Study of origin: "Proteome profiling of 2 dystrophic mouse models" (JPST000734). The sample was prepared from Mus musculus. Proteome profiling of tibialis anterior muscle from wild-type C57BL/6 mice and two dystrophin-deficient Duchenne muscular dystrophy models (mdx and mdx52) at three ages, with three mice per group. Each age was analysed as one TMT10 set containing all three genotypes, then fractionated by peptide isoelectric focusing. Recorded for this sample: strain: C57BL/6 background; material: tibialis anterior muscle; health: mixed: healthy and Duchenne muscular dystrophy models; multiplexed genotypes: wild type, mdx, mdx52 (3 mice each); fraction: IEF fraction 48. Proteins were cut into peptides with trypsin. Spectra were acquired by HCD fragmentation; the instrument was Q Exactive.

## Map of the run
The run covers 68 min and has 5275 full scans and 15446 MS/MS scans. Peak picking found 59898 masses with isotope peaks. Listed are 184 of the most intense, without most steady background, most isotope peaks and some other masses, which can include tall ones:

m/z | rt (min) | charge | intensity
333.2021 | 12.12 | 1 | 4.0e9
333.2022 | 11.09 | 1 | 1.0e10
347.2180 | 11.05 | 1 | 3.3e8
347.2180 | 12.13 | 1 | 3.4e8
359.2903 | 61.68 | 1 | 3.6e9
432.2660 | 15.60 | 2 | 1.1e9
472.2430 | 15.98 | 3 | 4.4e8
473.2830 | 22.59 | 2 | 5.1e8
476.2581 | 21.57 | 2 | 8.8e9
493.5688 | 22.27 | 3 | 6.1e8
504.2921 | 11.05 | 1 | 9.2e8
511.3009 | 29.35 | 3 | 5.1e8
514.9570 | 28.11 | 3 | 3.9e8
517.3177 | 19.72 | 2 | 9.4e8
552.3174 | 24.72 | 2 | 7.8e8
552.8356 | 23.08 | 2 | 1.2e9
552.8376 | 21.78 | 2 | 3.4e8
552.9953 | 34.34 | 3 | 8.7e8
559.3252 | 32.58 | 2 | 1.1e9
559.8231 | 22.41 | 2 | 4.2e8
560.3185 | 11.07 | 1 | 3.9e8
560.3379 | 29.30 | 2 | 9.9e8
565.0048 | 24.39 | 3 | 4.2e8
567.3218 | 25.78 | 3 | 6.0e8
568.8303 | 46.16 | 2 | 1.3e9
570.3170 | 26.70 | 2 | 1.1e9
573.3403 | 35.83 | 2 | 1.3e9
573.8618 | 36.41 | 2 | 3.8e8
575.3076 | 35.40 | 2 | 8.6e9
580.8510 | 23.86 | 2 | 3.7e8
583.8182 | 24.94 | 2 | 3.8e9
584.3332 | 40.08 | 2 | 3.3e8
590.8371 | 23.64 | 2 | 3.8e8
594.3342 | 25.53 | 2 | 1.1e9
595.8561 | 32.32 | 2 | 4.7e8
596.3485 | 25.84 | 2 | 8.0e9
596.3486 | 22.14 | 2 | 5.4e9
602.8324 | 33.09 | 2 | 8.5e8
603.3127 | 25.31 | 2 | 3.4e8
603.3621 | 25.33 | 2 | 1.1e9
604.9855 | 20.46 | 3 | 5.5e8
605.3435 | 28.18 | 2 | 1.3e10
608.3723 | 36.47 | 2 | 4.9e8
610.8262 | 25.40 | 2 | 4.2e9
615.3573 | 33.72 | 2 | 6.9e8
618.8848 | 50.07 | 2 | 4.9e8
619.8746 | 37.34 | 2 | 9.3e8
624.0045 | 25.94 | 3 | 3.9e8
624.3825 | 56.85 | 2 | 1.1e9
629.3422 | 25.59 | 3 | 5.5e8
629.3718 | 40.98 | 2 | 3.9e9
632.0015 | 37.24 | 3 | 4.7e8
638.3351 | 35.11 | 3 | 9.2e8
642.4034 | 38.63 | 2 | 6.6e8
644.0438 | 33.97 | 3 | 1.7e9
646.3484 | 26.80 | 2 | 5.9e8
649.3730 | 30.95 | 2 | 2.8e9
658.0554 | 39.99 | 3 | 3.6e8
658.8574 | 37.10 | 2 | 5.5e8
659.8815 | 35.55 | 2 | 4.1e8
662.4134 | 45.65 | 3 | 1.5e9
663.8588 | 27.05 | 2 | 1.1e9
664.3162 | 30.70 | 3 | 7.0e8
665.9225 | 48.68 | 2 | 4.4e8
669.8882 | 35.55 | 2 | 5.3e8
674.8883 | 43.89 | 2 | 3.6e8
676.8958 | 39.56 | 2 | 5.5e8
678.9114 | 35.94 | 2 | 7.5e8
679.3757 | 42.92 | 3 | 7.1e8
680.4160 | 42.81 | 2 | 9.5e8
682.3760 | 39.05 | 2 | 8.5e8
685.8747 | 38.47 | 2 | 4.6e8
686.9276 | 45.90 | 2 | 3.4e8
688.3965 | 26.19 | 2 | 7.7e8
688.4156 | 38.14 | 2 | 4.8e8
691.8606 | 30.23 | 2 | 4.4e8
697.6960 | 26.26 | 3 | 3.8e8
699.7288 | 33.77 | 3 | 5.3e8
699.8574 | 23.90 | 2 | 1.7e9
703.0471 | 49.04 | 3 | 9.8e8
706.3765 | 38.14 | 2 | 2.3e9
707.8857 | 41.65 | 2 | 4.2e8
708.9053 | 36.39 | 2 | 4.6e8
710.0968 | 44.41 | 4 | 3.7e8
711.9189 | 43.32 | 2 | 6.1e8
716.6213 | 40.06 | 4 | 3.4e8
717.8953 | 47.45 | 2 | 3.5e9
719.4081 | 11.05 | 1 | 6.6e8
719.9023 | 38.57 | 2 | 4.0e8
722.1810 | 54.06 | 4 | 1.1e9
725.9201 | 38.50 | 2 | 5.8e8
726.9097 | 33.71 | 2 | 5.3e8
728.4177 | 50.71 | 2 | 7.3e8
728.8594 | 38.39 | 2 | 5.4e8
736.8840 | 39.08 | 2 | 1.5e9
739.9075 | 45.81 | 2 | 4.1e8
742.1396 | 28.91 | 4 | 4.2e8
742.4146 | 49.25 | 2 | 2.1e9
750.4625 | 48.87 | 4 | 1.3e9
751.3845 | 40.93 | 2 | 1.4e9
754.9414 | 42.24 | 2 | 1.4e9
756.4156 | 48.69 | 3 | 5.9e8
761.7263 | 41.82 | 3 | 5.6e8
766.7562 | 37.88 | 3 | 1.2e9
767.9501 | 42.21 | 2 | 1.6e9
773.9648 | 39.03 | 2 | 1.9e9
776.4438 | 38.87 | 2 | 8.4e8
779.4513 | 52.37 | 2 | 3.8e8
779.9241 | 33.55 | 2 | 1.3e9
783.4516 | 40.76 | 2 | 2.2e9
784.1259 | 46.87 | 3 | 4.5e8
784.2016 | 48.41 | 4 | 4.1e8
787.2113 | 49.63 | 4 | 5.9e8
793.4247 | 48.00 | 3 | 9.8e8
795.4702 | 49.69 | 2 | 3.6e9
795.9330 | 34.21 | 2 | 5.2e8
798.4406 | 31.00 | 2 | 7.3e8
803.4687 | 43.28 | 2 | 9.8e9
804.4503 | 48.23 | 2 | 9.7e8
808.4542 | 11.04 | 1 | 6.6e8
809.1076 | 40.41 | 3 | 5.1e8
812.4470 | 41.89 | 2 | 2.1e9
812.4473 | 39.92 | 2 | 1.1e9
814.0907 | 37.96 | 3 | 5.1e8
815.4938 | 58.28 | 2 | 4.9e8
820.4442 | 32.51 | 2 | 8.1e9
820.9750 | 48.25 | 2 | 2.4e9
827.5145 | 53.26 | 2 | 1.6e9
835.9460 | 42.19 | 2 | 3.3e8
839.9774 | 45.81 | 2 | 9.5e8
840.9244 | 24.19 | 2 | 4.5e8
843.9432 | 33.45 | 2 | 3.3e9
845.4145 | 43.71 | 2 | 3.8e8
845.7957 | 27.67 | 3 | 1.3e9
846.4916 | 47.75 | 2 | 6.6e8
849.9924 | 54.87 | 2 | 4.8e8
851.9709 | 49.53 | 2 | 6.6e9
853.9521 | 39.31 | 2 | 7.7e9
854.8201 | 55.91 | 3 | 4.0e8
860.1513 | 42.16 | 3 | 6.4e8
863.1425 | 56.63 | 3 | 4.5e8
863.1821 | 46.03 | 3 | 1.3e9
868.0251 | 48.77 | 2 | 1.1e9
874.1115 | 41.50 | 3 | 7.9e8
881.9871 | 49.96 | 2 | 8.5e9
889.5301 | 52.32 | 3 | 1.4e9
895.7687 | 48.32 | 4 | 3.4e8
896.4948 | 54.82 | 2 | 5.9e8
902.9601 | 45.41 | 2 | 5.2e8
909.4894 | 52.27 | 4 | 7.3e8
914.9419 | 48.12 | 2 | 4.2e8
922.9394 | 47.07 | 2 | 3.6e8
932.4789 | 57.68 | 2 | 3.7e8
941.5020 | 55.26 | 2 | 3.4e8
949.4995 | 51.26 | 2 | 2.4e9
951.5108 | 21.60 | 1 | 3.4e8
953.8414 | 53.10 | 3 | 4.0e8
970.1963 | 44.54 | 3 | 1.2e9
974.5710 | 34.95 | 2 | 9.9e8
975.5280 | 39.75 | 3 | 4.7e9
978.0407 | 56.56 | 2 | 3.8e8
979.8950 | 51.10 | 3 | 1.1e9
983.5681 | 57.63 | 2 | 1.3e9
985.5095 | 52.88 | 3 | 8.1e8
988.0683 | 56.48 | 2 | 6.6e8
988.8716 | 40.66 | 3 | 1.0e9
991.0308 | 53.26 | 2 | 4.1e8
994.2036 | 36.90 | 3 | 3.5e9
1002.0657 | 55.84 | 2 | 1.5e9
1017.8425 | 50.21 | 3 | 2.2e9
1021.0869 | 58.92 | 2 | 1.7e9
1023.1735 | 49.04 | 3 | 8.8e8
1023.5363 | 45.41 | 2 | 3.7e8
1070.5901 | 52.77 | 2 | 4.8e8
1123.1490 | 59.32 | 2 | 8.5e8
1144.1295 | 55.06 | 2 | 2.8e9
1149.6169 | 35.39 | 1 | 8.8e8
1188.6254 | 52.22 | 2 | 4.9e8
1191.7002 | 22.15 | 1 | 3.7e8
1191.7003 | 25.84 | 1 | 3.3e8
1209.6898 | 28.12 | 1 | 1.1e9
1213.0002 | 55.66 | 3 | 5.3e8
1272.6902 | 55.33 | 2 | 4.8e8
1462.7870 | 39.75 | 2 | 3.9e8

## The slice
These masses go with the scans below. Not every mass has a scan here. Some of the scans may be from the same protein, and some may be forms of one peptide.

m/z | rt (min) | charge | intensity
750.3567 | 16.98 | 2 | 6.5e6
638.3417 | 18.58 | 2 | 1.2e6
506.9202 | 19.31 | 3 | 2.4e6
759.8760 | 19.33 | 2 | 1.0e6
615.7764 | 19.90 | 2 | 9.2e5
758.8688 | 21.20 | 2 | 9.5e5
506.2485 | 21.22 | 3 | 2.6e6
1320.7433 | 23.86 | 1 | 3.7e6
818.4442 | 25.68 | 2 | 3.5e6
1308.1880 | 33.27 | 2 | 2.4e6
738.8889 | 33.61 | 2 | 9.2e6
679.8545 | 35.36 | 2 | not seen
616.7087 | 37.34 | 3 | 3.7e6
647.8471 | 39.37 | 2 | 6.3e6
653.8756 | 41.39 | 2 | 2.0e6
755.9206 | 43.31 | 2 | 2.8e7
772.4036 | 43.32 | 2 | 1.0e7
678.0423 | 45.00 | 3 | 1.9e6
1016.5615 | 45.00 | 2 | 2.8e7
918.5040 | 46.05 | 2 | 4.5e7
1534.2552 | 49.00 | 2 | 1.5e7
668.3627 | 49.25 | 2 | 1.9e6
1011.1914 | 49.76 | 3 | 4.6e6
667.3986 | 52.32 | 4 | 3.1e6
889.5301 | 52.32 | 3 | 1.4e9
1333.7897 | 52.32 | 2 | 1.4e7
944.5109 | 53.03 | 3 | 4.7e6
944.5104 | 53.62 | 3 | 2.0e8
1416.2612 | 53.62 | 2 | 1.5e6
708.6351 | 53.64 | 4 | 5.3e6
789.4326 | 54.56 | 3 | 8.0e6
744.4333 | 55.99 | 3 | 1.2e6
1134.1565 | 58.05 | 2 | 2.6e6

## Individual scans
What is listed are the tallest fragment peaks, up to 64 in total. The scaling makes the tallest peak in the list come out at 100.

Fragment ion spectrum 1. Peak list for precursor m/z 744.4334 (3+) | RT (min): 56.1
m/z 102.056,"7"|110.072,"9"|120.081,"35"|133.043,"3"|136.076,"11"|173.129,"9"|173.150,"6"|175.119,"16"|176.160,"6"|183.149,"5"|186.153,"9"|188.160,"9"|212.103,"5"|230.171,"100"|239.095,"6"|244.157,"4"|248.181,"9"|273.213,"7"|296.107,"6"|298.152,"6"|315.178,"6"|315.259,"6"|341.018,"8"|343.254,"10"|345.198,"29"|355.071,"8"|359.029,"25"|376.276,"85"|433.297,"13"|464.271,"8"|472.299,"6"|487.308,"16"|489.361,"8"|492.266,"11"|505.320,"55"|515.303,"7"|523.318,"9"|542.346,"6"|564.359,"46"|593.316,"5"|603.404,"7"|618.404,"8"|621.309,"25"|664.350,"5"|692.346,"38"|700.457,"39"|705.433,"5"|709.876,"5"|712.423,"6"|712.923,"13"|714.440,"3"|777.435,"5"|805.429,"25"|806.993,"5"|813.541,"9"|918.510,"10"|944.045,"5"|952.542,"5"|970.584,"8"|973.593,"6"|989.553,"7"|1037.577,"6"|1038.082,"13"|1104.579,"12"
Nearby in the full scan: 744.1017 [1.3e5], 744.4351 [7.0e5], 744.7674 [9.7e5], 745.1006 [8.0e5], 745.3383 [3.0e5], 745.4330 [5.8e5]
Sequences that fit:
  (tmt)-DFEALLADTGRLPNLK(tmt) (0.99)
Protein: Protein mono-ADP-ribosyltransferase PARP16 (Parp16, Q7TMM8)
Ions assigned:
376.276  y1
489.361  y2
603.404  y3
700.457  y4
813.541  y5
564.359  y8++
944.045  y15++
345.198  b1
492.266  b2
621.309  b3
692.346  b4
805.429  b5
918.510  b6
989.553  b7
1104.579  b8
709.876  b11++
505.320  y7-NH3++
464.271  a2
593.316  a3
664.350  a4
777.435  a5
212.103  PN internal
315.178  TGR internal
102.056  imm(E)
120.081  imm(F)
230.171  tag ion

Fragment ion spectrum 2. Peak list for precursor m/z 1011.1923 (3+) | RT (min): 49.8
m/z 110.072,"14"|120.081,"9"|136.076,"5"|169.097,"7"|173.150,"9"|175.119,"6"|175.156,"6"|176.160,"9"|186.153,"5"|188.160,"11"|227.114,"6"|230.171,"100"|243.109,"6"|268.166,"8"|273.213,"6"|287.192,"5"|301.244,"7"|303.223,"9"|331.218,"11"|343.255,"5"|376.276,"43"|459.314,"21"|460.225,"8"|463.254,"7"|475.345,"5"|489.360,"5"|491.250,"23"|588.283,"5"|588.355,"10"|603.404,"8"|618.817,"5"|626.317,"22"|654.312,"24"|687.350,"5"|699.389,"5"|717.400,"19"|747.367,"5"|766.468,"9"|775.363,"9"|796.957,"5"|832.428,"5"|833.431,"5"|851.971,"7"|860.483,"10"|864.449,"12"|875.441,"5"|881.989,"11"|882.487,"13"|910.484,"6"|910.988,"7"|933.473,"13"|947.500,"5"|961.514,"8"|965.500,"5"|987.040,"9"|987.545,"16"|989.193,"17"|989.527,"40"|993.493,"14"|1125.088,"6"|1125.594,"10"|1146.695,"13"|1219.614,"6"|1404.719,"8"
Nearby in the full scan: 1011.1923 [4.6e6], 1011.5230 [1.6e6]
Sequences that fit:
  (tmt)-TC(cam)YPLESRPTLSLATITDEEM(ox)K(tmt) as its M+2 isotope (0.80)
Protein: Nuclear mitotic apparatus protein 1 (Numa1, E9Q7G0), if the peptide is right
Ions assigned:
376.276  y1
331.218  b1
491.250  b2
654.312  b3
864.449  b5
993.493  b6
618.817  b8++
1125.088  b18++
459.314  y2-CH4SO
588.355  y3-CH4SO
717.400  y4-CH4SO
832.428  y5-CH4SO
933.473  y6-CH4SO
303.223  a1
463.254  a2
626.317  a3
965.500  a6
989.193  p-CH4SO+++
136.076  imm(Y)
230.171  tag ion
833.431  y5-CH4SO M+1
989.527  p-CH4SO+++ M+1
1125.594  b18++ M+1

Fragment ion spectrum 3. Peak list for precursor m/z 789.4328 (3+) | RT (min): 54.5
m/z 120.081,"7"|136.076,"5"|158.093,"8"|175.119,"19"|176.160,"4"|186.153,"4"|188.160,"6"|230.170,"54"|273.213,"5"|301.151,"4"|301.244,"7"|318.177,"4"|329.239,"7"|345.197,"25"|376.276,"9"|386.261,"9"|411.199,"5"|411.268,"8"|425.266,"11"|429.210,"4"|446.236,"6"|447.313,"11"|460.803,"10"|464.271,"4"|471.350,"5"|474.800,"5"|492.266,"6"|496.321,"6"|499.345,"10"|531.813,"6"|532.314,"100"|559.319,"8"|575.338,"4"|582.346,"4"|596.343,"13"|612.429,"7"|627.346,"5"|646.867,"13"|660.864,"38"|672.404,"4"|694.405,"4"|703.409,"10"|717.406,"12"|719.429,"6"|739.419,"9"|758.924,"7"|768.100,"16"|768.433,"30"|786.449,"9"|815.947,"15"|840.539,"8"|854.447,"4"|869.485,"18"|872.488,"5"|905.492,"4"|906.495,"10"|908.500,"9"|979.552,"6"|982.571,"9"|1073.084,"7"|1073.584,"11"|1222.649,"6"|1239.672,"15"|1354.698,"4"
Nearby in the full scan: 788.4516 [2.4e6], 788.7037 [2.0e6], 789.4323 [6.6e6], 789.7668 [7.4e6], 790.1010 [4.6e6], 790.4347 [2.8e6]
Sequences that fit:
  (tmt)-DFK(tmt)VDQEIM(ox)NIIQE(me)R (0.90)
Protein: NADH dehydrogenase [ubiquinone] 1 beta subcomplex subunit 10 (Ndufb10, Q9DCS9)
Ions assigned:
175.119  y1
318.177  y2
446.236  y3
559.319  y4
672.404  y5
786.449  y6
345.197  b1
492.266  b2
425.266  b3++
474.800  b4++
532.314  b5++
596.343  b6++
660.864  b7++
717.406  b8++
158.093  y1-NH3
301.151  y2-NH3
429.210  y3-NH3
768.433  y6-H2O
869.485  y7-CH4SO
982.571  y8-CH4SO
1239.672  y10-CH4SO
1354.698  y11-CH4SO
464.271  a2
768.100  p-CH4SO+++
719.429  FK(tmt)VD internal
120.081  imm(F)
230.170  tag ion

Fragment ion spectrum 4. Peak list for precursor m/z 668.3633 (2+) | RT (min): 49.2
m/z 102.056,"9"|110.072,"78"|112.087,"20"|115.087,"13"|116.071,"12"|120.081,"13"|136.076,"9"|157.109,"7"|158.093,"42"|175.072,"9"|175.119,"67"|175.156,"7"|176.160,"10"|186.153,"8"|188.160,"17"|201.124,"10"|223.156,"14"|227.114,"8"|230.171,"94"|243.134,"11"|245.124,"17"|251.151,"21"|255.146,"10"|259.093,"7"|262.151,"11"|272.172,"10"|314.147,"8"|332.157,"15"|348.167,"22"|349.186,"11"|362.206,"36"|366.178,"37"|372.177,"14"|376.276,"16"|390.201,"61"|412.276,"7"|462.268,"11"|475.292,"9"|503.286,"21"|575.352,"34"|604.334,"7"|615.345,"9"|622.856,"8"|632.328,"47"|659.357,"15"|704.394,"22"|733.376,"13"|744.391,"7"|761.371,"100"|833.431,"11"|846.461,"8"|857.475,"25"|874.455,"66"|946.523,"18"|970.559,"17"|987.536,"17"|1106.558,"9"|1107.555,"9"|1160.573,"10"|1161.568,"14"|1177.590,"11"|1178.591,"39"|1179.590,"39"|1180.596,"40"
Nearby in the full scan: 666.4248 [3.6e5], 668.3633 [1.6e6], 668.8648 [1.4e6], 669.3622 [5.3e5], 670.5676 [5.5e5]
Sequences that fit:
  (tmt)-C(cam)LEELLSSR (0.99)
Protein: Mitochondrial intermediate peptidase (Mipep, A6H611)
Ions assigned:
175.119  y1
262.151  y2
349.186  y3
462.268  y4
575.352  y5
704.394  y6
833.431  y7
946.523  y8
390.201  b1
503.286  b2
632.328  b3
761.371  b4
874.455  b5
987.536  b6
157.109  y1-H2O
158.093  y1-NH3
245.124  y2-NH3
332.157  y3-NH3
362.206  a1
475.292  a2
604.334  a3
733.376  a4
846.461  a5
659.357  p-H2O++
175.072  SS internal
201.124  LS internal
243.134  LE internal
259.093  EE internal
372.177  LEE internal
102.056  imm(E)
112.087  imm(R-NH3)
230.171  tag ion

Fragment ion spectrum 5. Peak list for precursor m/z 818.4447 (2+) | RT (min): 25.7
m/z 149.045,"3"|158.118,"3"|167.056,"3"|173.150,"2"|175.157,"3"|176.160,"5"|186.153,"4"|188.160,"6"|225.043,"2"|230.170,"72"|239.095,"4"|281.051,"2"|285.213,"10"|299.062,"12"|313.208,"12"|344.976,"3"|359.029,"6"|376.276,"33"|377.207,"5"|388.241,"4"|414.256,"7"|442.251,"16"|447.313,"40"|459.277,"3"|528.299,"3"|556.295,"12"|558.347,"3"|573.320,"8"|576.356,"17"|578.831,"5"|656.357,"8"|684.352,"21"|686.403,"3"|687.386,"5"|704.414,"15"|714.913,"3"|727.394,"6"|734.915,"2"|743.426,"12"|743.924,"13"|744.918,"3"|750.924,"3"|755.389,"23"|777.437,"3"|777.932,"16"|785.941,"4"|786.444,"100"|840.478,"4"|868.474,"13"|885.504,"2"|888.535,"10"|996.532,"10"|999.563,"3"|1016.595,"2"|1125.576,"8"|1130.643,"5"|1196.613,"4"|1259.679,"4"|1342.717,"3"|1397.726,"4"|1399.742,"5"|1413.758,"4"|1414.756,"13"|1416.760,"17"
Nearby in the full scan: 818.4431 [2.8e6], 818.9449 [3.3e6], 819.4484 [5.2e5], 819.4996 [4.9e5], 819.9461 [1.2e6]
Sequences that fit:
  (tmt)-M(ox)ENQALQEAK(tmt) (0.99)
Protein: Brefeldin A-inhibited guanine nucleotide-exchange protein 1 (Arfgef1, G3X9K3)
Ions assigned:
376.276  y1
447.313  y2
576.356  y3
704.414  y4
888.535  y6
1016.595  y7
1130.643  y8
1259.679  y9
377.207  b1
558.347  y3-H2O
686.403  y4-H2O
687.386  y4-NH3
999.563  y7-NH3
442.251  b2-CH4SO
556.295  b3-CH4SO
684.352  b4-CH4SO
755.389  b5-CH4SO
868.474  b6-CH4SO
996.532  b7-CH4SO
1125.576  b8-CH4SO
1196.613  b9-CH4SO
786.444  p-CH4SO++
230.170  tag ion

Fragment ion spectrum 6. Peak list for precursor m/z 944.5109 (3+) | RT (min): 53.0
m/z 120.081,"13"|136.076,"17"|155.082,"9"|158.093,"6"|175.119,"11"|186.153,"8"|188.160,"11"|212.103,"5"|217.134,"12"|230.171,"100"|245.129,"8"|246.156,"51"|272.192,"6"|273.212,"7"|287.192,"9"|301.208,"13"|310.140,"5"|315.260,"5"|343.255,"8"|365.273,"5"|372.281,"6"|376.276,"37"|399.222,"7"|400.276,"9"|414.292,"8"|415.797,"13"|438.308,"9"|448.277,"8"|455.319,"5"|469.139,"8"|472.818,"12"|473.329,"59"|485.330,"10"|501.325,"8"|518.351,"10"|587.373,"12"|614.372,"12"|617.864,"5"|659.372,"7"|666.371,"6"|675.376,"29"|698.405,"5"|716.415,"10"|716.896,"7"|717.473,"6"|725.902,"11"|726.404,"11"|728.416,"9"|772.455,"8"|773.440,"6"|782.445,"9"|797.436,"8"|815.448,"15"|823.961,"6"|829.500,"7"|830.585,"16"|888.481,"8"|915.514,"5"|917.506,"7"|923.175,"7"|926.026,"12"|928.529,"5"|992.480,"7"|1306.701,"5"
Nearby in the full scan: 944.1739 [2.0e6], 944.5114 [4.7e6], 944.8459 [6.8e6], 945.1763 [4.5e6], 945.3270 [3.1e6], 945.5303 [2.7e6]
Sequences that fit:
  (tmt)-GITW(kyn)GEDTLM(ox)EYLENPK(tmt)K(tmt) (0.35)
Protein: Cytochrome c, somatic (Cycs, P62897), if the peptide is right
Ions assigned:
376.276  y1
830.585  y3
415.797  y3++
472.818  y4++
287.192  b1
400.276  b2
501.325  b3
992.480  b7
372.281  a2
473.329  a3
923.175  p-CH4SO+++
698.405  ENPK(tmt) internal
136.076  imm(Y)
230.171  tag ion

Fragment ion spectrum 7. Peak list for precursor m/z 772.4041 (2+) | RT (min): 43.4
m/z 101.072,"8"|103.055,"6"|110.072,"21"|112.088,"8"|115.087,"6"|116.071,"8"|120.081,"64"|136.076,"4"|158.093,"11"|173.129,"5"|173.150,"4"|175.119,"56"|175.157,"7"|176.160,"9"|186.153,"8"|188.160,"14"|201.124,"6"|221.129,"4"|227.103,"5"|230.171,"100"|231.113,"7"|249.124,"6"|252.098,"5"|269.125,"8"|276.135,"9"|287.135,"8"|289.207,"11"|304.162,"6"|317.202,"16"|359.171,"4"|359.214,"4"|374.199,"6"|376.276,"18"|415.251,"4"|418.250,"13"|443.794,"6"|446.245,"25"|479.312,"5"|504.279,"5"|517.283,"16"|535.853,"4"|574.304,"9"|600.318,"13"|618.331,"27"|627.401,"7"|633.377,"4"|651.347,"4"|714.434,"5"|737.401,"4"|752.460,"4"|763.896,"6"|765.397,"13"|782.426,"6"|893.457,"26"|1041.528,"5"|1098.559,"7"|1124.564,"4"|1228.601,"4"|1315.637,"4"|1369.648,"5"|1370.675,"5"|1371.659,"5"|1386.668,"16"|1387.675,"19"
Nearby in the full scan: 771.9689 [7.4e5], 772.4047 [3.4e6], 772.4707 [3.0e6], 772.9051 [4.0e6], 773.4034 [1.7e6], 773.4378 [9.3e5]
Sequences that fit:
  (tmt)-SEATFQFTVER (0.99)
Protein: Ubiquitin carboxyl-terminal hydrolase 7 (Usp7, Q6A4J8)
Ions assigned:
175.119  y1
304.162  y2
504.279  y4
651.347  y5
1098.559  y9
317.202  b1
446.245  b2
517.283  b3
618.331  b4
765.397  b5
893.457  b6
158.093  y1-NH3
287.135  y2-NH3
600.318  b4-H2O
289.207  a1
418.250  a2
737.401  a5
763.896  p-NH3++
173.129  TV-CO internal
201.124  TV internal
221.129  TF-CO internal
231.113  TF-H2O internal
249.124  TF internal
276.135  FQ internal
101.072  imm(Q)
112.088  imm(R-NH3)
120.081  imm(F)
230.171  tag ion

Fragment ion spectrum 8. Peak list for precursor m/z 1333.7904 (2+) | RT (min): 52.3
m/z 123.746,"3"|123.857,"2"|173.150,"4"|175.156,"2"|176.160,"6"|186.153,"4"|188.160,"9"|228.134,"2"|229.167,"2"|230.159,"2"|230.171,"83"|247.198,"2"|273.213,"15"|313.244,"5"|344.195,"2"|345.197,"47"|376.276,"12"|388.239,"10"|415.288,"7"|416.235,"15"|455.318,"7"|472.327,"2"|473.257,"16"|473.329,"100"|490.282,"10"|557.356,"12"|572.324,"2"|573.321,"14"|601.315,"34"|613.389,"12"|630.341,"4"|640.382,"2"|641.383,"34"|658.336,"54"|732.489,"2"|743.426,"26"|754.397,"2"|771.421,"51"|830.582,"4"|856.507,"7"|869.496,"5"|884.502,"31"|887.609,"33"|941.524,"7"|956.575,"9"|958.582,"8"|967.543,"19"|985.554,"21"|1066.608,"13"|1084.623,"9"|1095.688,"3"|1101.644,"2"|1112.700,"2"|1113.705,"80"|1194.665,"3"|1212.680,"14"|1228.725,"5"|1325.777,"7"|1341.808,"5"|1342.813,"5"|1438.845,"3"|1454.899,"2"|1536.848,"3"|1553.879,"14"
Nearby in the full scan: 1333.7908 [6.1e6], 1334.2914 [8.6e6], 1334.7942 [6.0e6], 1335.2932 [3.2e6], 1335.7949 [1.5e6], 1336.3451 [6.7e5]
Sequences that fit:
  (tmt)-DAGQGLLTVQILDPEGK(tmt)PK(tmt) (0.99)
Protein: Filamin-C (Flnc, Q8VHX6)
Ions assigned:
376.276  y1
473.329  y2
830.582  y3
887.609  y4
1113.705  y6
1228.725  y7
1341.808  y8
1454.899  y9
345.197  b1
416.235  b2
473.257  b3
601.315  b4
658.336  b5
771.421  b6
884.502  b7
985.554  b8
1084.623  b9
1212.680  b10
1438.845  b12
1553.879  b13
455.318  y2-H2O
1095.688  y6-H2O
754.397  b6-NH3
967.543  b8-H2O
1066.608  b9-H2O
1194.665  b10-H2O
1536.848  b13-NH3
388.239  a2
573.321  a4
630.341  a5
743.426  a6
856.507  a7
228.134  VQ internal
415.288  GK(tmt) internal
641.383  PEGK(tmt) internal
230.171  tag ion
1342.813  y8 M+1

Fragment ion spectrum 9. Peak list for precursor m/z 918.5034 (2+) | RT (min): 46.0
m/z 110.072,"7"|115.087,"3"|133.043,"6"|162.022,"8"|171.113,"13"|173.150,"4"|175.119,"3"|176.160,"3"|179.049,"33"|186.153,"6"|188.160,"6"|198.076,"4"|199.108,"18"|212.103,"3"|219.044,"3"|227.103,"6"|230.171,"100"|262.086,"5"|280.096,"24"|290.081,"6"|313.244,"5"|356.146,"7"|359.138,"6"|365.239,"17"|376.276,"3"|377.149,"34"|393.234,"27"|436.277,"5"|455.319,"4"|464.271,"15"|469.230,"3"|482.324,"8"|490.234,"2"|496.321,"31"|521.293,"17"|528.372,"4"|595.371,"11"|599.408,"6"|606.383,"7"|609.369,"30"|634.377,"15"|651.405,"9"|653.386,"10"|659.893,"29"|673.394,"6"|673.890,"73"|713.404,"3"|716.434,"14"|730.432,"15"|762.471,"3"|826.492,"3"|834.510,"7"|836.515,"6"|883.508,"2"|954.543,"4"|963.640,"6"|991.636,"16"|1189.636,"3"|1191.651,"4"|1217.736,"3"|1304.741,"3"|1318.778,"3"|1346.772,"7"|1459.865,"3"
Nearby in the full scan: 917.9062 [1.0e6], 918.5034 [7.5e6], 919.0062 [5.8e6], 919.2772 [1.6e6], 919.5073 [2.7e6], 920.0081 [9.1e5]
Sequences that fit:
  (tmt)-YAGLK(tmt)PEELPTC(cam) (0.99)
Protein: Phosphoglycerate mutase 2 (Pgam2, O70250)
Ions assigned:
179.049  y1
280.096  y2
377.149  y3
490.234  y4
393.234  b1
464.271  b2
521.293  b3
634.377  b4
991.636  b5
1217.736  b7
609.369  b7++
1346.772  b8
673.890  b8++
1459.865  b9
730.432  b9++
262.086  y2-H2O
359.138  y3-H2O
365.239  a1
436.277  a2
606.383  a4
963.640  a5
1318.778  a8
171.113  GL internal
199.108  PT internal
227.103  PE internal
356.146  PEE internal
455.319  K(tmt)P internal
469.230  PEEL internal
528.372  GLK(tmt) internal
599.408  AGLK(tmt) internal
713.404  K(tmt)PEE internal
133.043  imm(C(cam))
230.171  tag ion

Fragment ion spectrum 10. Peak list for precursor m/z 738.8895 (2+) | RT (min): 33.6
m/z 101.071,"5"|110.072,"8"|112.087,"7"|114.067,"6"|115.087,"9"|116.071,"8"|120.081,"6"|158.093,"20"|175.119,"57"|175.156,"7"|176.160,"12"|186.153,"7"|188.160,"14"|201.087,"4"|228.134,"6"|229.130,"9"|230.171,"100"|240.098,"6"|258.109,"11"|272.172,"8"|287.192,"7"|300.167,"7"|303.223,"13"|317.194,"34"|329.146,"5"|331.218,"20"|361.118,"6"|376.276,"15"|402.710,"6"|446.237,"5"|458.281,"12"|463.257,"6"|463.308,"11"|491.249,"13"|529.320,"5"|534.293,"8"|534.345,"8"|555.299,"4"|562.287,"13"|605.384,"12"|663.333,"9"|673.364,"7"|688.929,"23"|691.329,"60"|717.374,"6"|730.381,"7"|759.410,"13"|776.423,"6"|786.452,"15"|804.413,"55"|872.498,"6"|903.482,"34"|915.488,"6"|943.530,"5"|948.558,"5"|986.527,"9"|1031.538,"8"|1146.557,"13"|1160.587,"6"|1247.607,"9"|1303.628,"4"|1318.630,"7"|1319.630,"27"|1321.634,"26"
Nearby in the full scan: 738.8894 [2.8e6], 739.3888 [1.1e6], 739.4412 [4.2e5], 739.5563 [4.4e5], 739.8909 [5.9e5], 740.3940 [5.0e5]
Sequences that fit:
  (tmt)-TC(cam)AELVQEAAR (0.99)
Protein: Deaminated glutathione amidase (Nit1, Q8VDK1)
Ions assigned:
175.119  y1
317.194  y3
446.237  y4
673.364  y6
786.452  y7
915.488  y8
986.527  y9
1146.557  y10
331.218  b1
491.249  b2
562.287  b3
691.329  b4
804.413  b5
903.482  b6
1031.538  b7
1160.587  b8
158.093  y1-NH3
229.130  y2-NH3
300.167  y3-NH3
303.223  a1
463.257  a2
534.293  a3
663.333  a4
776.423  a5
730.381  p-NH3++
201.087  AE internal
228.134  VQ internal
240.098  QE-H2O internal
258.109  QE internal
329.146  QEA internal
361.118  C(cam)AE internal
101.071  imm(Q)
112.087  imm(R-NH3)
230.171  tag ion

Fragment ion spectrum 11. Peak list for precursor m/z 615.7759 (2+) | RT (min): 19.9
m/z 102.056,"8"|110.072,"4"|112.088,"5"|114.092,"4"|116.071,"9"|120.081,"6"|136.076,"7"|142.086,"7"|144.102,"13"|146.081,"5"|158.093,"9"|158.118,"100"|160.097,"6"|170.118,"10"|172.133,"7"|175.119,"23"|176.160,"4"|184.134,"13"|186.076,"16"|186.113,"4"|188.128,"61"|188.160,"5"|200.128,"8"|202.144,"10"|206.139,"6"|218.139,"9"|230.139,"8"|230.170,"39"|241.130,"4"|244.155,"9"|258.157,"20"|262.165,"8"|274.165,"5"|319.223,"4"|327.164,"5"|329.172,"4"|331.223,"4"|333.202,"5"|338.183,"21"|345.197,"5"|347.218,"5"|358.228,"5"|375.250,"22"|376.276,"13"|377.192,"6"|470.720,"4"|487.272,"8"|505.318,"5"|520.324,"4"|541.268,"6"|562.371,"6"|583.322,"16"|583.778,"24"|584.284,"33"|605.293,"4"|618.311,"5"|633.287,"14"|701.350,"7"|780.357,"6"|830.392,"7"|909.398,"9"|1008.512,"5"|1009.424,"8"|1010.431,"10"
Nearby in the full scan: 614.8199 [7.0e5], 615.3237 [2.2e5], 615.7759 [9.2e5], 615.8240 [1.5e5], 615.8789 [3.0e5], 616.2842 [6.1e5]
Sequences that fit:
  (tmt)-C(cam)NEFEM(ox)R (0.90)
Protein: 1-phosphatidylinositol 4,5-bisphosphate phosphodiesterase gamma-1 (Plcg1, Q62077)
Ions assigned:
175.119  y1
633.287  b3
780.357  b4
909.398  b5
158.093  y1-NH3
258.157  y2-CH4SO
605.293  a3
583.778  p-CH4SO++
102.056  imm(E)
112.088  imm(R-NH3)
120.081  imm(F)
230.170  tag ion
584.284  p-CH4SO++ M+1

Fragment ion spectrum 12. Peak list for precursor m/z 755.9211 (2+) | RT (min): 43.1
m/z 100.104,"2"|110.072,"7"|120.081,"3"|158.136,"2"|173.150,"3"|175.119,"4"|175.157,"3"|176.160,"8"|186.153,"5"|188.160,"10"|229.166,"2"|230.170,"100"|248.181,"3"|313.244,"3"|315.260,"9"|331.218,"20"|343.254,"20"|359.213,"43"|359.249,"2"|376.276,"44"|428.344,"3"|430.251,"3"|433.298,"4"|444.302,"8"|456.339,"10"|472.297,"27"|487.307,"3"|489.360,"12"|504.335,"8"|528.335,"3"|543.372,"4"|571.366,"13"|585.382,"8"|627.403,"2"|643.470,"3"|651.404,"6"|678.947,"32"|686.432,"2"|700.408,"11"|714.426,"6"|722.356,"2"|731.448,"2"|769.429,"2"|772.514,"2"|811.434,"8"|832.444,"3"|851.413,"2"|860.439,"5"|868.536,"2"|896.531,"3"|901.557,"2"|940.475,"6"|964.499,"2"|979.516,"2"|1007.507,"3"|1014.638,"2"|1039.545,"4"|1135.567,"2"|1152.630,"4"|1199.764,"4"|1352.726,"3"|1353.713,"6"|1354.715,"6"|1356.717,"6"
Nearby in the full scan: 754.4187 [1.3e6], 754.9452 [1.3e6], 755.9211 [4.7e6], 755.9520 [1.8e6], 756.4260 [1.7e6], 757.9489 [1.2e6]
Sequences that fit:
  (tmt)-ELVEC(cam)FQK(tmt) (0.99)
Protein: Delta(3,5)-Delta(2,4)-dienoyl-CoA isomerase, mitochondrial (Ech1, O35459)
Ions assigned:
376.276  y1
504.335  y2
651.404  y3
811.434  y4
940.475  y5
1039.545  y6
1152.630  y7
359.213  b1
472.297  b2
571.366  b3
700.408  b4
860.439  b5
1007.507  b6
1135.567  b7
359.249  y1-NH3
487.307  y2-NH3
331.218  a1
444.302  a2
543.372  a3
832.444  a5
979.516  a6
120.081  imm(F)
230.170  tag ion

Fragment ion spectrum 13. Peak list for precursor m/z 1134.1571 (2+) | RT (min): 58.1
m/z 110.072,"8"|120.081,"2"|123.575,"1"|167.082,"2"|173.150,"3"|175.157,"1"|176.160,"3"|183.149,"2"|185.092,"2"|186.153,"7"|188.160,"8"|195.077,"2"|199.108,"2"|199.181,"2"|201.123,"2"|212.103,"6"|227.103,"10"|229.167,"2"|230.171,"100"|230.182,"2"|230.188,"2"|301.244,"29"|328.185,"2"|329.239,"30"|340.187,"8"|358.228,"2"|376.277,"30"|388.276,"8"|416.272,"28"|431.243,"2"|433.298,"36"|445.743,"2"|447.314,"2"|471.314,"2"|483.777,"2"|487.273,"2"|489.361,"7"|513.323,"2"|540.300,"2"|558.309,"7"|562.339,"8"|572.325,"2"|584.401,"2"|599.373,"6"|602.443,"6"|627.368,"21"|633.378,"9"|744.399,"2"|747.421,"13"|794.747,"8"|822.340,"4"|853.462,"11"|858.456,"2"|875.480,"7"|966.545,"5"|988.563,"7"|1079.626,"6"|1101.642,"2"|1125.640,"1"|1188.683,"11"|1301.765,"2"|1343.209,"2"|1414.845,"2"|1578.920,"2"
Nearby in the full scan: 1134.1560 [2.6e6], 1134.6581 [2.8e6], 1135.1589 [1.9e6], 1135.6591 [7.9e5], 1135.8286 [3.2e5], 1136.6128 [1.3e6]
Sequences that fit:
  (tmt)-VSPNPELLSLLQNAEGK(tmt) (0.99)
Protein: Synaptopodin-2 (Synpo2, Q91YE8)
Ions assigned:
376.277  y1
433.298  y2
562.339  y3
633.378  y4
747.421  y5
875.480  y6
988.563  y7
1101.642  y8
1188.683  y9
1301.765  y10
1414.845  y11
329.239  b1
416.272  b2
513.323  b3
627.368  b4
853.462  b6
966.545  b7
1079.626  b8
858.456  y6-NH3
301.244  a1
388.276  a2
599.373  a4
1125.640  p-NH3++
167.082  SP-H2O internal
185.092  SP internal
199.108  PE-CO internal
201.123  LS internal
212.103  PN internal
227.103  PE internal
340.187  PEL internal
540.300  PELLS internal
230.171  tag ion

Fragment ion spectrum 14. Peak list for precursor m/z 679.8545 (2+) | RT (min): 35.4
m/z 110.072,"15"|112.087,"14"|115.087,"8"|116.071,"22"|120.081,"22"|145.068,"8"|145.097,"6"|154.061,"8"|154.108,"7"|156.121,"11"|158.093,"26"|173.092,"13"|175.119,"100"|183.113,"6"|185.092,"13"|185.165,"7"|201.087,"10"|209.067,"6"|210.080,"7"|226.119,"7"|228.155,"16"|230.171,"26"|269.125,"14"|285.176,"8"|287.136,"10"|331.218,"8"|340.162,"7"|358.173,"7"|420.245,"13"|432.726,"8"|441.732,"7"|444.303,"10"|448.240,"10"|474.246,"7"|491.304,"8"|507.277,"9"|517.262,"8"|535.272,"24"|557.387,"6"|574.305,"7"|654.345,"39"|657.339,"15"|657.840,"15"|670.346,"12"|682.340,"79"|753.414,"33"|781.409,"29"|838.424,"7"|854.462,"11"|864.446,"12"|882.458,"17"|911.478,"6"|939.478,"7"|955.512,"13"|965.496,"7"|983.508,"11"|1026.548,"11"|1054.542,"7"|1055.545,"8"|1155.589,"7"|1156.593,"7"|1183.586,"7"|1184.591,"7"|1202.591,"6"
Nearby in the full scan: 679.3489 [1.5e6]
Sequences that fit: no confident match

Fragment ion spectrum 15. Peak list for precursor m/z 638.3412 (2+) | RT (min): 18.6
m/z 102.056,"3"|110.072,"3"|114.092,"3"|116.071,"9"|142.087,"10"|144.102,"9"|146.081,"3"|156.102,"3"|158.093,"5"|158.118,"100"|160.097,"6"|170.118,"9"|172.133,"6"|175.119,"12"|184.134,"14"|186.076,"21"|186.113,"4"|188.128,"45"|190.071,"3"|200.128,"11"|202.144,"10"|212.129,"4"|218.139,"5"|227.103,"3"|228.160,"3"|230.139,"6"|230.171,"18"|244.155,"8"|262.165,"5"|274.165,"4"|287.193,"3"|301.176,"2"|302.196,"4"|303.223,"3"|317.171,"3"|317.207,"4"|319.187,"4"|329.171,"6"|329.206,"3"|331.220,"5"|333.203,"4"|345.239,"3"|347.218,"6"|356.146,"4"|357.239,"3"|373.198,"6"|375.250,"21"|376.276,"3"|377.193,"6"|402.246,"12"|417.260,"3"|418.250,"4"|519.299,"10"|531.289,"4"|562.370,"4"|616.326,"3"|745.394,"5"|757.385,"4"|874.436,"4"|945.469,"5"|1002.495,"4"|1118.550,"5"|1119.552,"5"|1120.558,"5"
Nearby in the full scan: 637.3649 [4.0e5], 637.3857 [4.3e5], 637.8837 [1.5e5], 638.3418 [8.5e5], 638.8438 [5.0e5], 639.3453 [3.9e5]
Sequences that fit:
  (tmt)-TSTPEEAGVR (0.90)
Protein: Phospholipid transfer protein C2CD2L (C2cd2l, Q80X80)
Ions assigned:
175.119  y1
402.246  y4
531.289  y5
757.385  y7
331.220  b1
418.250  b2
519.299  b3
745.394  b5
874.436  b6
945.469  b7
1002.495  b8
158.093  y1-NH3
303.223  a1
102.056  imm(E)
230.171  tag ion

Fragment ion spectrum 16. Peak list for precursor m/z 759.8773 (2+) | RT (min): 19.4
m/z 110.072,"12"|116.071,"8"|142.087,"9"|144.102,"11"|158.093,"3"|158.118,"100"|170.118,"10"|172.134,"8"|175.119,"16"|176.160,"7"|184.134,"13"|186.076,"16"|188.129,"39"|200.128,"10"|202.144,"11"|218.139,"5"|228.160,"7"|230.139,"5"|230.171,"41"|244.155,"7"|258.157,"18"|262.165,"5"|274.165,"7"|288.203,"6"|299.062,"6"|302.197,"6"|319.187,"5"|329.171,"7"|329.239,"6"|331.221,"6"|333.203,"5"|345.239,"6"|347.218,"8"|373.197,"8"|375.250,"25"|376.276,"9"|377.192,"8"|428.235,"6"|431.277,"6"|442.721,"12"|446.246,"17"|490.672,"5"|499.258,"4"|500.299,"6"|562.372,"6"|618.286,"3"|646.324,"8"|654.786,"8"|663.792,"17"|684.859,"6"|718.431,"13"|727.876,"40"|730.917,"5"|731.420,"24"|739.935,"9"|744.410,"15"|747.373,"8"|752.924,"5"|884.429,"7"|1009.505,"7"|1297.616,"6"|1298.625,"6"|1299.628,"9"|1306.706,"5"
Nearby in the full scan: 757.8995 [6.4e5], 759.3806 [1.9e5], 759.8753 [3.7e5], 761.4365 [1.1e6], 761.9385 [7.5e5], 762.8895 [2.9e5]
Sequences that fit:
  (tmt)-TDAETHLAEM(ox)R (0.90)
Protein: Nuclear mitotic apparatus protein 1 (Numa1, E9Q7G0)
Ions assigned:
175.119  y1
331.221  b1
446.246  b2
646.324  b4
747.373  b5
884.429  b6
442.721  b6++
499.258  b7++
158.093  y1-NH3
258.157  y2-CH4SO
618.286  y5-NH3
1009.505  y9-CH4SO
428.235  b2-H2O
727.876  p-CH4SO++
110.072  imm(H)
230.171  tag ion

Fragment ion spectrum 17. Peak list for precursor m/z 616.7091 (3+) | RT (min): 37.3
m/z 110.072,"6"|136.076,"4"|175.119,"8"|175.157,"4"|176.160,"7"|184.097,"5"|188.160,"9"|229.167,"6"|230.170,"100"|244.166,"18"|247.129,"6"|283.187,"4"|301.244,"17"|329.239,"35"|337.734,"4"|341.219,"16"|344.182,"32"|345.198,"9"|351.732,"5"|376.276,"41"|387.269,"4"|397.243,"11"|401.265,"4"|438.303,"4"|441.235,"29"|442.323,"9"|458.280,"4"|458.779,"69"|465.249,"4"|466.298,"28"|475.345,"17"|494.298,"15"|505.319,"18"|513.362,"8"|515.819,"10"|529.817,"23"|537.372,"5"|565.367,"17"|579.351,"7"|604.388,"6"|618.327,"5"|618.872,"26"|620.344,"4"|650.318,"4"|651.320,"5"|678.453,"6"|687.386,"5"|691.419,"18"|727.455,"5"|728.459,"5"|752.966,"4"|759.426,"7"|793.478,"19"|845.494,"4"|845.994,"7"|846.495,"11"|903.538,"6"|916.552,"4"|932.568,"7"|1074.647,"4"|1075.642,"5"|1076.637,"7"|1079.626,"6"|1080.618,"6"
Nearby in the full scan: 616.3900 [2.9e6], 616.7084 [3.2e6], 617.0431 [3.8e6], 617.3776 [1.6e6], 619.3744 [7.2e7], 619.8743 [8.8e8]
Sequences that fit:
  (tmt)-DK(tmt)VDAAVSEVK(tmt) (0.99)
Protein: Receptor-interacting serine/threonine-protein kinase 3 (Ripk3, Q9QZL0)
Ions assigned:
376.276  y1
475.345  y2
604.388  y3
691.419  y4
932.568  y7
345.198  b1
351.732  b2++
401.265  b3++
916.552  b4
458.779  b4++
494.298  b5++
529.817  b6++
579.351  b7++
687.386  b9++
230.170  tag ion

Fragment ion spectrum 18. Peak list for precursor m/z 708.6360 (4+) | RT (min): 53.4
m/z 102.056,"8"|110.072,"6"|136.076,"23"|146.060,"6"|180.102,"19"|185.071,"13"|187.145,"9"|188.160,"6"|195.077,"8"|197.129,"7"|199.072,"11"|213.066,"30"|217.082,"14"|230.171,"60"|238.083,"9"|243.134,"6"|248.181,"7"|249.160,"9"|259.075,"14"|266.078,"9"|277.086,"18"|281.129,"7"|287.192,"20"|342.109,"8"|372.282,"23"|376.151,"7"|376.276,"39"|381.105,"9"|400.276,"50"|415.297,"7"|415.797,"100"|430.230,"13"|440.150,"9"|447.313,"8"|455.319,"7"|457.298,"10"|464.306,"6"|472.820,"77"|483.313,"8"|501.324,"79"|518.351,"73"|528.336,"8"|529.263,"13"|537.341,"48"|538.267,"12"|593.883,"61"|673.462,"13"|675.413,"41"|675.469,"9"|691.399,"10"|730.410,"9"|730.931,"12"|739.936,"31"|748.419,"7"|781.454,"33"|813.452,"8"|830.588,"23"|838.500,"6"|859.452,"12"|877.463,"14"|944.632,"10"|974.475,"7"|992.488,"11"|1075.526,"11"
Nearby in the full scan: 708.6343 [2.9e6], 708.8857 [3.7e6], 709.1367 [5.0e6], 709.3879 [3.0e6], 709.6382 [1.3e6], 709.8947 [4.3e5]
Sequences that fit:
  (tmt)-GITW(kyn)GEDTLM(ox)EYLENPK(tmt)K(tmt) (0.90)
Protein: Cytochrome c, somatic (Cycs, P62897)
Ions assigned:
376.276  y1
830.588  y3
415.797  y3++
944.632  y4
472.820  y4++
537.341  y5++
593.883  y6++
675.413  y7++
739.936  y8++
813.452  y9++
287.192  b1
400.276  b2
501.324  b3
691.399  b4
748.419  b5
877.463  b6
992.488  b7
464.306  y4-NH3++
528.336  y5-H2O++
730.931  y8-H2O++
781.454  y9-CH4SO++
483.313  b3-H2O
730.410  b5-H2O
859.452  b6-H2O
974.475  b7-H2O
1075.526  b8-H2O
372.282  a2
199.072  DT-H2O internal
217.082  DT internal
243.134  LE internal
259.075  M(ox)E-H2O internal
277.086  M(ox)E internal
440.150  M(ox)EY internal
455.319  PK(tmt) internal
102.056  imm(E)
136.076  imm(Y)
230.171  tag ion

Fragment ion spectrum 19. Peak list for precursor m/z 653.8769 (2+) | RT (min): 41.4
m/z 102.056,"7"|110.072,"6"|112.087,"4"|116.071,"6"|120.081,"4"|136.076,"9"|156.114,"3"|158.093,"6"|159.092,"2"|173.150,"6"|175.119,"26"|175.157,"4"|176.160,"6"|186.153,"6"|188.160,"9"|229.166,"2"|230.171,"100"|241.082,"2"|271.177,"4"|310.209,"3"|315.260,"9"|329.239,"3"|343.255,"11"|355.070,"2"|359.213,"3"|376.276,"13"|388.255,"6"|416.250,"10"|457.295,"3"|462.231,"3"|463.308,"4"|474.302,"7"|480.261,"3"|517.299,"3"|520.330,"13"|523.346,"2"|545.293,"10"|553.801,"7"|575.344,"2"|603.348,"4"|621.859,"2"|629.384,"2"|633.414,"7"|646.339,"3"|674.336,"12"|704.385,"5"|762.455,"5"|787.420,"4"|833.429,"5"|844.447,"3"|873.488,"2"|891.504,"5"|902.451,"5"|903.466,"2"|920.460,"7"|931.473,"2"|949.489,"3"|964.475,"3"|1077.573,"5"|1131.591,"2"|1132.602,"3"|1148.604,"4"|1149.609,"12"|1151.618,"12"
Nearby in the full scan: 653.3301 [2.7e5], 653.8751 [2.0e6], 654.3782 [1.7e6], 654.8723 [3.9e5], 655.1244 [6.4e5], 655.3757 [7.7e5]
Sequences that fit:
  (tmt)-WQ(deam)ELGSK(tmt) (0.99)
Protein: Myosin-binding protein C, fast-type (Mybpc2, Q5XKE0)
Ions assigned:
376.276  y1
463.308  y2
520.330  y3
633.414  y4
762.455  y5
891.504  y6
416.250  b1
545.293  b2
674.336  b3
787.420  b4
844.447  b5
931.473  b6
873.488  y6-H2O
388.255  a1
517.299  a2
646.339  a3
102.056  imm(E)
159.092  imm(W)
230.171  tag ion

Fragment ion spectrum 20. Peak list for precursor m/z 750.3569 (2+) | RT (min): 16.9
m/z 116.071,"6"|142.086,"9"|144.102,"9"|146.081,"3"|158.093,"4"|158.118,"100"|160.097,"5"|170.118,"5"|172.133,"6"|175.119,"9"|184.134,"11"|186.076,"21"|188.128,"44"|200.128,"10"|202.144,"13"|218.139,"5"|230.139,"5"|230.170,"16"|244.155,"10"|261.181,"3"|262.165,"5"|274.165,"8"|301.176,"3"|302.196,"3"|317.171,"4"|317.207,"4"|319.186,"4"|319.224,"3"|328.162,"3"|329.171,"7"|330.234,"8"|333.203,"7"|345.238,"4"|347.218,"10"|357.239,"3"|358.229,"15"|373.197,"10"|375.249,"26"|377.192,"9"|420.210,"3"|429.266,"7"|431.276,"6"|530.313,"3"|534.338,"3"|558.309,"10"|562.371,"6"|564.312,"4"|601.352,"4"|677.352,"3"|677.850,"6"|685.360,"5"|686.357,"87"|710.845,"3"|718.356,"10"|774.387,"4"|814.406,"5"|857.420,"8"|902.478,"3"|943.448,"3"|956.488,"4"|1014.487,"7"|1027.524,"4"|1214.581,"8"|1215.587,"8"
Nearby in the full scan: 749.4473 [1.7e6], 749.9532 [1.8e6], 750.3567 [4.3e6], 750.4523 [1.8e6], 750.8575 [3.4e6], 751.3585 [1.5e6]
Sequences that fit:
  (tmt)-QAEESM(ox)VASM(ox)R (0.90)
Protein: ADP-ribosylation factor GTPase-activating protein 2 (Arfgap2, Q99K28)
Ions assigned:
175.119  y1
358.229  b1
429.266  b2
558.309  b3
774.387  b5
158.093  y1-NH3
857.420  b6-CH4SO
956.488  b7-CH4SO
1027.524  b8-CH4SO
330.234  a1
530.313  a3
718.356  p-CH4SO++
230.170  tag ion

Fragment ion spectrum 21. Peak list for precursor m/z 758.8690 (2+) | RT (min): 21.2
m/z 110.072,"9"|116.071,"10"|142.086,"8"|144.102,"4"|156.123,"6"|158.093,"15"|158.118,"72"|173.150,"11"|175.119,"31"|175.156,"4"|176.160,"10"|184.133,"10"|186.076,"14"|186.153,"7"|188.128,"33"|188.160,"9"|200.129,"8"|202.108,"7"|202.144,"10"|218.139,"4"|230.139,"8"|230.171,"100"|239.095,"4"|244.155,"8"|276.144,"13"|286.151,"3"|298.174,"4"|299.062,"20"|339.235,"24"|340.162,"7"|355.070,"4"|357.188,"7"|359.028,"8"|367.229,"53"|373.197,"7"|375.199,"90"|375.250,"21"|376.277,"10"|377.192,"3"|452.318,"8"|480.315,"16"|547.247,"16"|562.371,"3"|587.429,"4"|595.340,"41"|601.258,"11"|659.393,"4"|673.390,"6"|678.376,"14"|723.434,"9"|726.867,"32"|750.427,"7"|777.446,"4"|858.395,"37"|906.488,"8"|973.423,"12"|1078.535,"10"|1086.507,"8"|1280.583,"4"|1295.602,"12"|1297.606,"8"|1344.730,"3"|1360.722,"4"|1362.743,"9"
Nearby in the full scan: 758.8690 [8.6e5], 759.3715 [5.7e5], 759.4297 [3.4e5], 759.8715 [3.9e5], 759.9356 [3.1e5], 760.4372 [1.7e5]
Sequences that fit:
  (tmt)-HIDM(ox)VEGDE(me)GR (0.90)
Protein: Hexokinase-2 (Hk2, O08528)
Ions assigned:
175.119  y1
375.199  y3
547.247  y5
367.229  b1
480.315  b2
595.340  b3
158.093  y1-NH3
357.188  y3-H2O
858.395  y8-CH4SO
973.423  y9-CH4SO
1086.507  y10-CH4SO
678.376  b4-CH4SO
777.446  b5-CH4SO
906.488  b6-CH4SO
1078.535  b8-CH4SO
339.235  a1
452.318  a2
726.867  p-CH4SO++
110.072  imm(H)
230.171  tag ion

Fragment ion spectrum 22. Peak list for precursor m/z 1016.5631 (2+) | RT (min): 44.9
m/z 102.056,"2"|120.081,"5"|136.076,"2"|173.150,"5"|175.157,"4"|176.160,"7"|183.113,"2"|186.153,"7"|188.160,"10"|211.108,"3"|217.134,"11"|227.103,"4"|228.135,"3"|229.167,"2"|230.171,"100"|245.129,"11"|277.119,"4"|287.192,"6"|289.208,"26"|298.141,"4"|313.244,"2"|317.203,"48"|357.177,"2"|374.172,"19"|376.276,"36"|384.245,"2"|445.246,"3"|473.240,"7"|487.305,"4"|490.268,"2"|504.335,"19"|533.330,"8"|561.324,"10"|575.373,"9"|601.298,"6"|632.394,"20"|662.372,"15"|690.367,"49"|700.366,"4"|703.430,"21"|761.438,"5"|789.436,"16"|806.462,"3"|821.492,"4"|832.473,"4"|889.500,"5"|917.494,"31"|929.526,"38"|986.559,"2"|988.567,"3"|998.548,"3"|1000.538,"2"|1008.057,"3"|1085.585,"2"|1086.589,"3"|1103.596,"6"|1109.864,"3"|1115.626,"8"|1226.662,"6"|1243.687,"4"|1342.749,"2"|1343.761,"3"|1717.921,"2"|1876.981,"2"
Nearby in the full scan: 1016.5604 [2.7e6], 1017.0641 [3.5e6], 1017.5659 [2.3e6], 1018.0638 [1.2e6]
Sequences that fit:
  (tmt)-SPFEVQVSPEAGAQK(tmt) (0.99)
Protein: Filamin-C (Flnc, Q8VHX6)
Ions assigned:
376.276  y1
504.335  y2
575.373  y3
632.394  y4
703.430  y5
832.473  y6
929.526  y7
1115.626  y9
1243.687  y10
1342.749  y11
317.203  b1
561.324  b3
690.367  b4
789.436  b5
917.494  b6
1103.596  b8
487.305  y2-NH3
1226.662  y10-NH3
998.548  b7-H2O
1085.585  b8-H2O
289.208  a1
533.330  a3
662.372  a4
761.438  a5
889.500  a6
1008.057  p-NH3++
217.134  PF-CO internal
227.103  PE internal
228.135  VQ internal
245.129  PF internal
277.119  FE internal
298.141  PEA internal
357.177  EVQ internal
374.172  PFE internal
473.240  PFEV internal
601.298  PFEVQ internal
700.366  PFEVQV internal
102.056  imm(E)
120.081  imm(F)
230.171  tag ion
1086.589  b8-H2O M+1
1343.761  y11 M+1

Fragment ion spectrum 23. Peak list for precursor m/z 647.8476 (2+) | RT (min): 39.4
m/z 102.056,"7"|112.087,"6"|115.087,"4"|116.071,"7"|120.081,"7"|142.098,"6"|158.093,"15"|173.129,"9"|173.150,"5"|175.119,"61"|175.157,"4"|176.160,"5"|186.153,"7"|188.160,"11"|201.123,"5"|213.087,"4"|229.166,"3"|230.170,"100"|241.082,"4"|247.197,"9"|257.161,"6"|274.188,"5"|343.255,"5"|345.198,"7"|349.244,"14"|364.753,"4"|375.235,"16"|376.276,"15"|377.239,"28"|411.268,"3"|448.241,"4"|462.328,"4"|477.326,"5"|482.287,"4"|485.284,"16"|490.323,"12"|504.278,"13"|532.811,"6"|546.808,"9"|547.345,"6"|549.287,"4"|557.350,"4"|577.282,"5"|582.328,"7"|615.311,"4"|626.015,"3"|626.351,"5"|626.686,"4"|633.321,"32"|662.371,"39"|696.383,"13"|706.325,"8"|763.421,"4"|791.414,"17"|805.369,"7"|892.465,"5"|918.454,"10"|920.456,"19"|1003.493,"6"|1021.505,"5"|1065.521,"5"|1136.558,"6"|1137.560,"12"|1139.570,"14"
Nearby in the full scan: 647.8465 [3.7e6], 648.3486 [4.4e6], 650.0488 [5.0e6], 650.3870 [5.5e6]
Sequences that fit:
  (tmt)-FLGDEETVR (0.99)
Protein: Phosphoglycerate mutase 2 (Pgam2, O70250) (or a close relative)
Ions assigned:
175.119  y1
274.188  y2
375.235  y3
504.278  y4
633.321  y5
805.369  y7
918.454  y8
377.239  b1
490.323  b2
547.345  b3
662.371  b4
791.414  b5
920.456  b6
1021.505  b7
158.093  y1-NH3
257.161  y2-NH3
615.311  y5-H2O
1003.493  b7-H2O
349.244  a1
462.328  a2
763.421  a5
892.465  a6
173.129  TV-CO internal
201.123  TV internal
102.056  imm(E)
112.087  imm(R-NH3)
120.081  imm(F)
230.170  tag ion

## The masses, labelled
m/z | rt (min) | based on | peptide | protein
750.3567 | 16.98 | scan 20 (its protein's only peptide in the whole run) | (tmt)-QAEESM(ox)VASM(ox)R | Arfgap2 (rests on one peptide)
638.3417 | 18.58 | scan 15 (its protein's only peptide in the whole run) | (tmt)-TSTPEEAGVR | C2cd2l (rests on one peptide)
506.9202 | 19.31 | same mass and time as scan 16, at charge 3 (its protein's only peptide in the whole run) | (tmt)-TDAETHLAEM(ox)R | Numa1 (rests on one peptide)
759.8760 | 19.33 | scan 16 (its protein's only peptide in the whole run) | (tmt)-TDAETHLAEM(ox)R | Numa1 (rests on one peptide)
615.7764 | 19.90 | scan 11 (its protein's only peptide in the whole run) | (tmt)-C(cam)NEFEM(ox)R | Plcg1 (rests on one peptide)
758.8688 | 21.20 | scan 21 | (tmt)-HIDM(ox)VEGDE(me)GR | Hk2
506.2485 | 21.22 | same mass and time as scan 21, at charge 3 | (tmt)-HIDM(ox)VEGDE(me)GR | Hk2
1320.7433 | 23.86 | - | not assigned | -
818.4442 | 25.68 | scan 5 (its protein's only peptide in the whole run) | (tmt)-M(ox)ENQALQEAK(tmt) | Arfgef1 (rests on one peptide)
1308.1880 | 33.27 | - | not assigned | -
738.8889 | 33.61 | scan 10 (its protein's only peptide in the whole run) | (tmt)-TC(cam)AELVQEAAR | Nit1 (rests on one peptide)
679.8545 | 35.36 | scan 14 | not assigned | -
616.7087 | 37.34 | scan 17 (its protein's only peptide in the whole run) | (tmt)-DK(tmt)VDAAVSEVK(tmt) | Ripk3 (rests on one peptide)
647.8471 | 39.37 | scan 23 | (tmt)-FLGDEETVR | Pgam2 (or a close relative)
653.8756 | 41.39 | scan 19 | (tmt)-WQ(deam)ELGSK(tmt) | Mybpc2
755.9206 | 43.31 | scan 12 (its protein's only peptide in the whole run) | (tmt)-ELVEC(cam)FQK(tmt) | Ech1 (rests on one peptide)
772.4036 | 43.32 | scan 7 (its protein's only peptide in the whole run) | (tmt)-SEATFQFTVER | Usp7 (rests on one peptide)
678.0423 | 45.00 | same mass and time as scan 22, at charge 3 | (tmt)-SPFEVQVSPEAGAQK(tmt) | Flnc
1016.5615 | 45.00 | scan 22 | (tmt)-SPFEVQVSPEAGAQK(tmt) | Flnc
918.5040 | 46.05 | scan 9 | (tmt)-YAGLK(tmt)PEELPTC(cam) | Pgam2
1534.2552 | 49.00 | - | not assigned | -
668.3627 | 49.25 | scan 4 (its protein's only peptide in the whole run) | (tmt)-C(cam)LEELLSSR | Mipep (rests on one peptide)
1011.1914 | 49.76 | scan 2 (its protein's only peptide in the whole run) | (tmt)-TC(cam)YPLESRPTLSLATITDEEM(ox)K(tmt) as its M+2 isotope (uncertain) | Numa1, if the peptide is right (rests on one peptide)
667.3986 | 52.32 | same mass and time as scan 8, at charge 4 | (tmt)-DAGQGLLTVQILDPEGK(tmt)PK(tmt) | Flnc
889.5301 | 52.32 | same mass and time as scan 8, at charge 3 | (tmt)-DAGQGLLTVQILDPEGK(tmt)PK(tmt) | Flnc
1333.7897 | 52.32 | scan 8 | (tmt)-DAGQGLLTVQILDPEGK(tmt)PK(tmt) | Flnc
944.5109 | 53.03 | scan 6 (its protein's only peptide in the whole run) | (tmt)-GITW(kyn)GEDTLM(ox)EYLENPK(tmt)K(tmt) (only a guess) | Cycs, if the peptide is right (rests on one peptide)
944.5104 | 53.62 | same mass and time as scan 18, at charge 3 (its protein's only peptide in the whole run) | (tmt)-GITW(kyn)GEDTLM(ox)EYLENPK(tmt)K(tmt) | Cycs (rests on one peptide)
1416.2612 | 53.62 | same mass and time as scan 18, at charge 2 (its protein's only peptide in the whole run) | (tmt)-GITW(kyn)GEDTLM(ox)EYLENPK(tmt)K(tmt) | Cycs (rests on one peptide)
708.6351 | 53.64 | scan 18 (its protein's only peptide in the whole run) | (tmt)-GITW(kyn)GEDTLM(ox)EYLENPK(tmt)K(tmt) | Cycs (rests on one peptide)
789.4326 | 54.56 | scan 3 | (tmt)-DFK(tmt)VDQEIM(ox)NIIQE(me)R | Ndufb10
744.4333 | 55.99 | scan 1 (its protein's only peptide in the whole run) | (tmt)-DFEALLADTGRLPNLK(tmt) | Parp16 (rests on one peptide)
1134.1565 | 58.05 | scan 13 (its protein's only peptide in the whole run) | (tmt)-VSPNPELLSLLQNAEGK(tmt) | Synpo2 (rests on one peptide)

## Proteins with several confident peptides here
- Scans 8 and 22: 2 peptides of Filamin-C (Flnc, Q8VHX6). These scans cover residues 560-574 and 1569-1587 of its 2726 residues.
- Scans 9 and 23: 2 peptides of Phosphoglycerate mutase 2 (Pgam2, O70250). These scans cover residues 142-153 and 232-240 of its 253 residues. 1 of the peptides could also come from a close relative.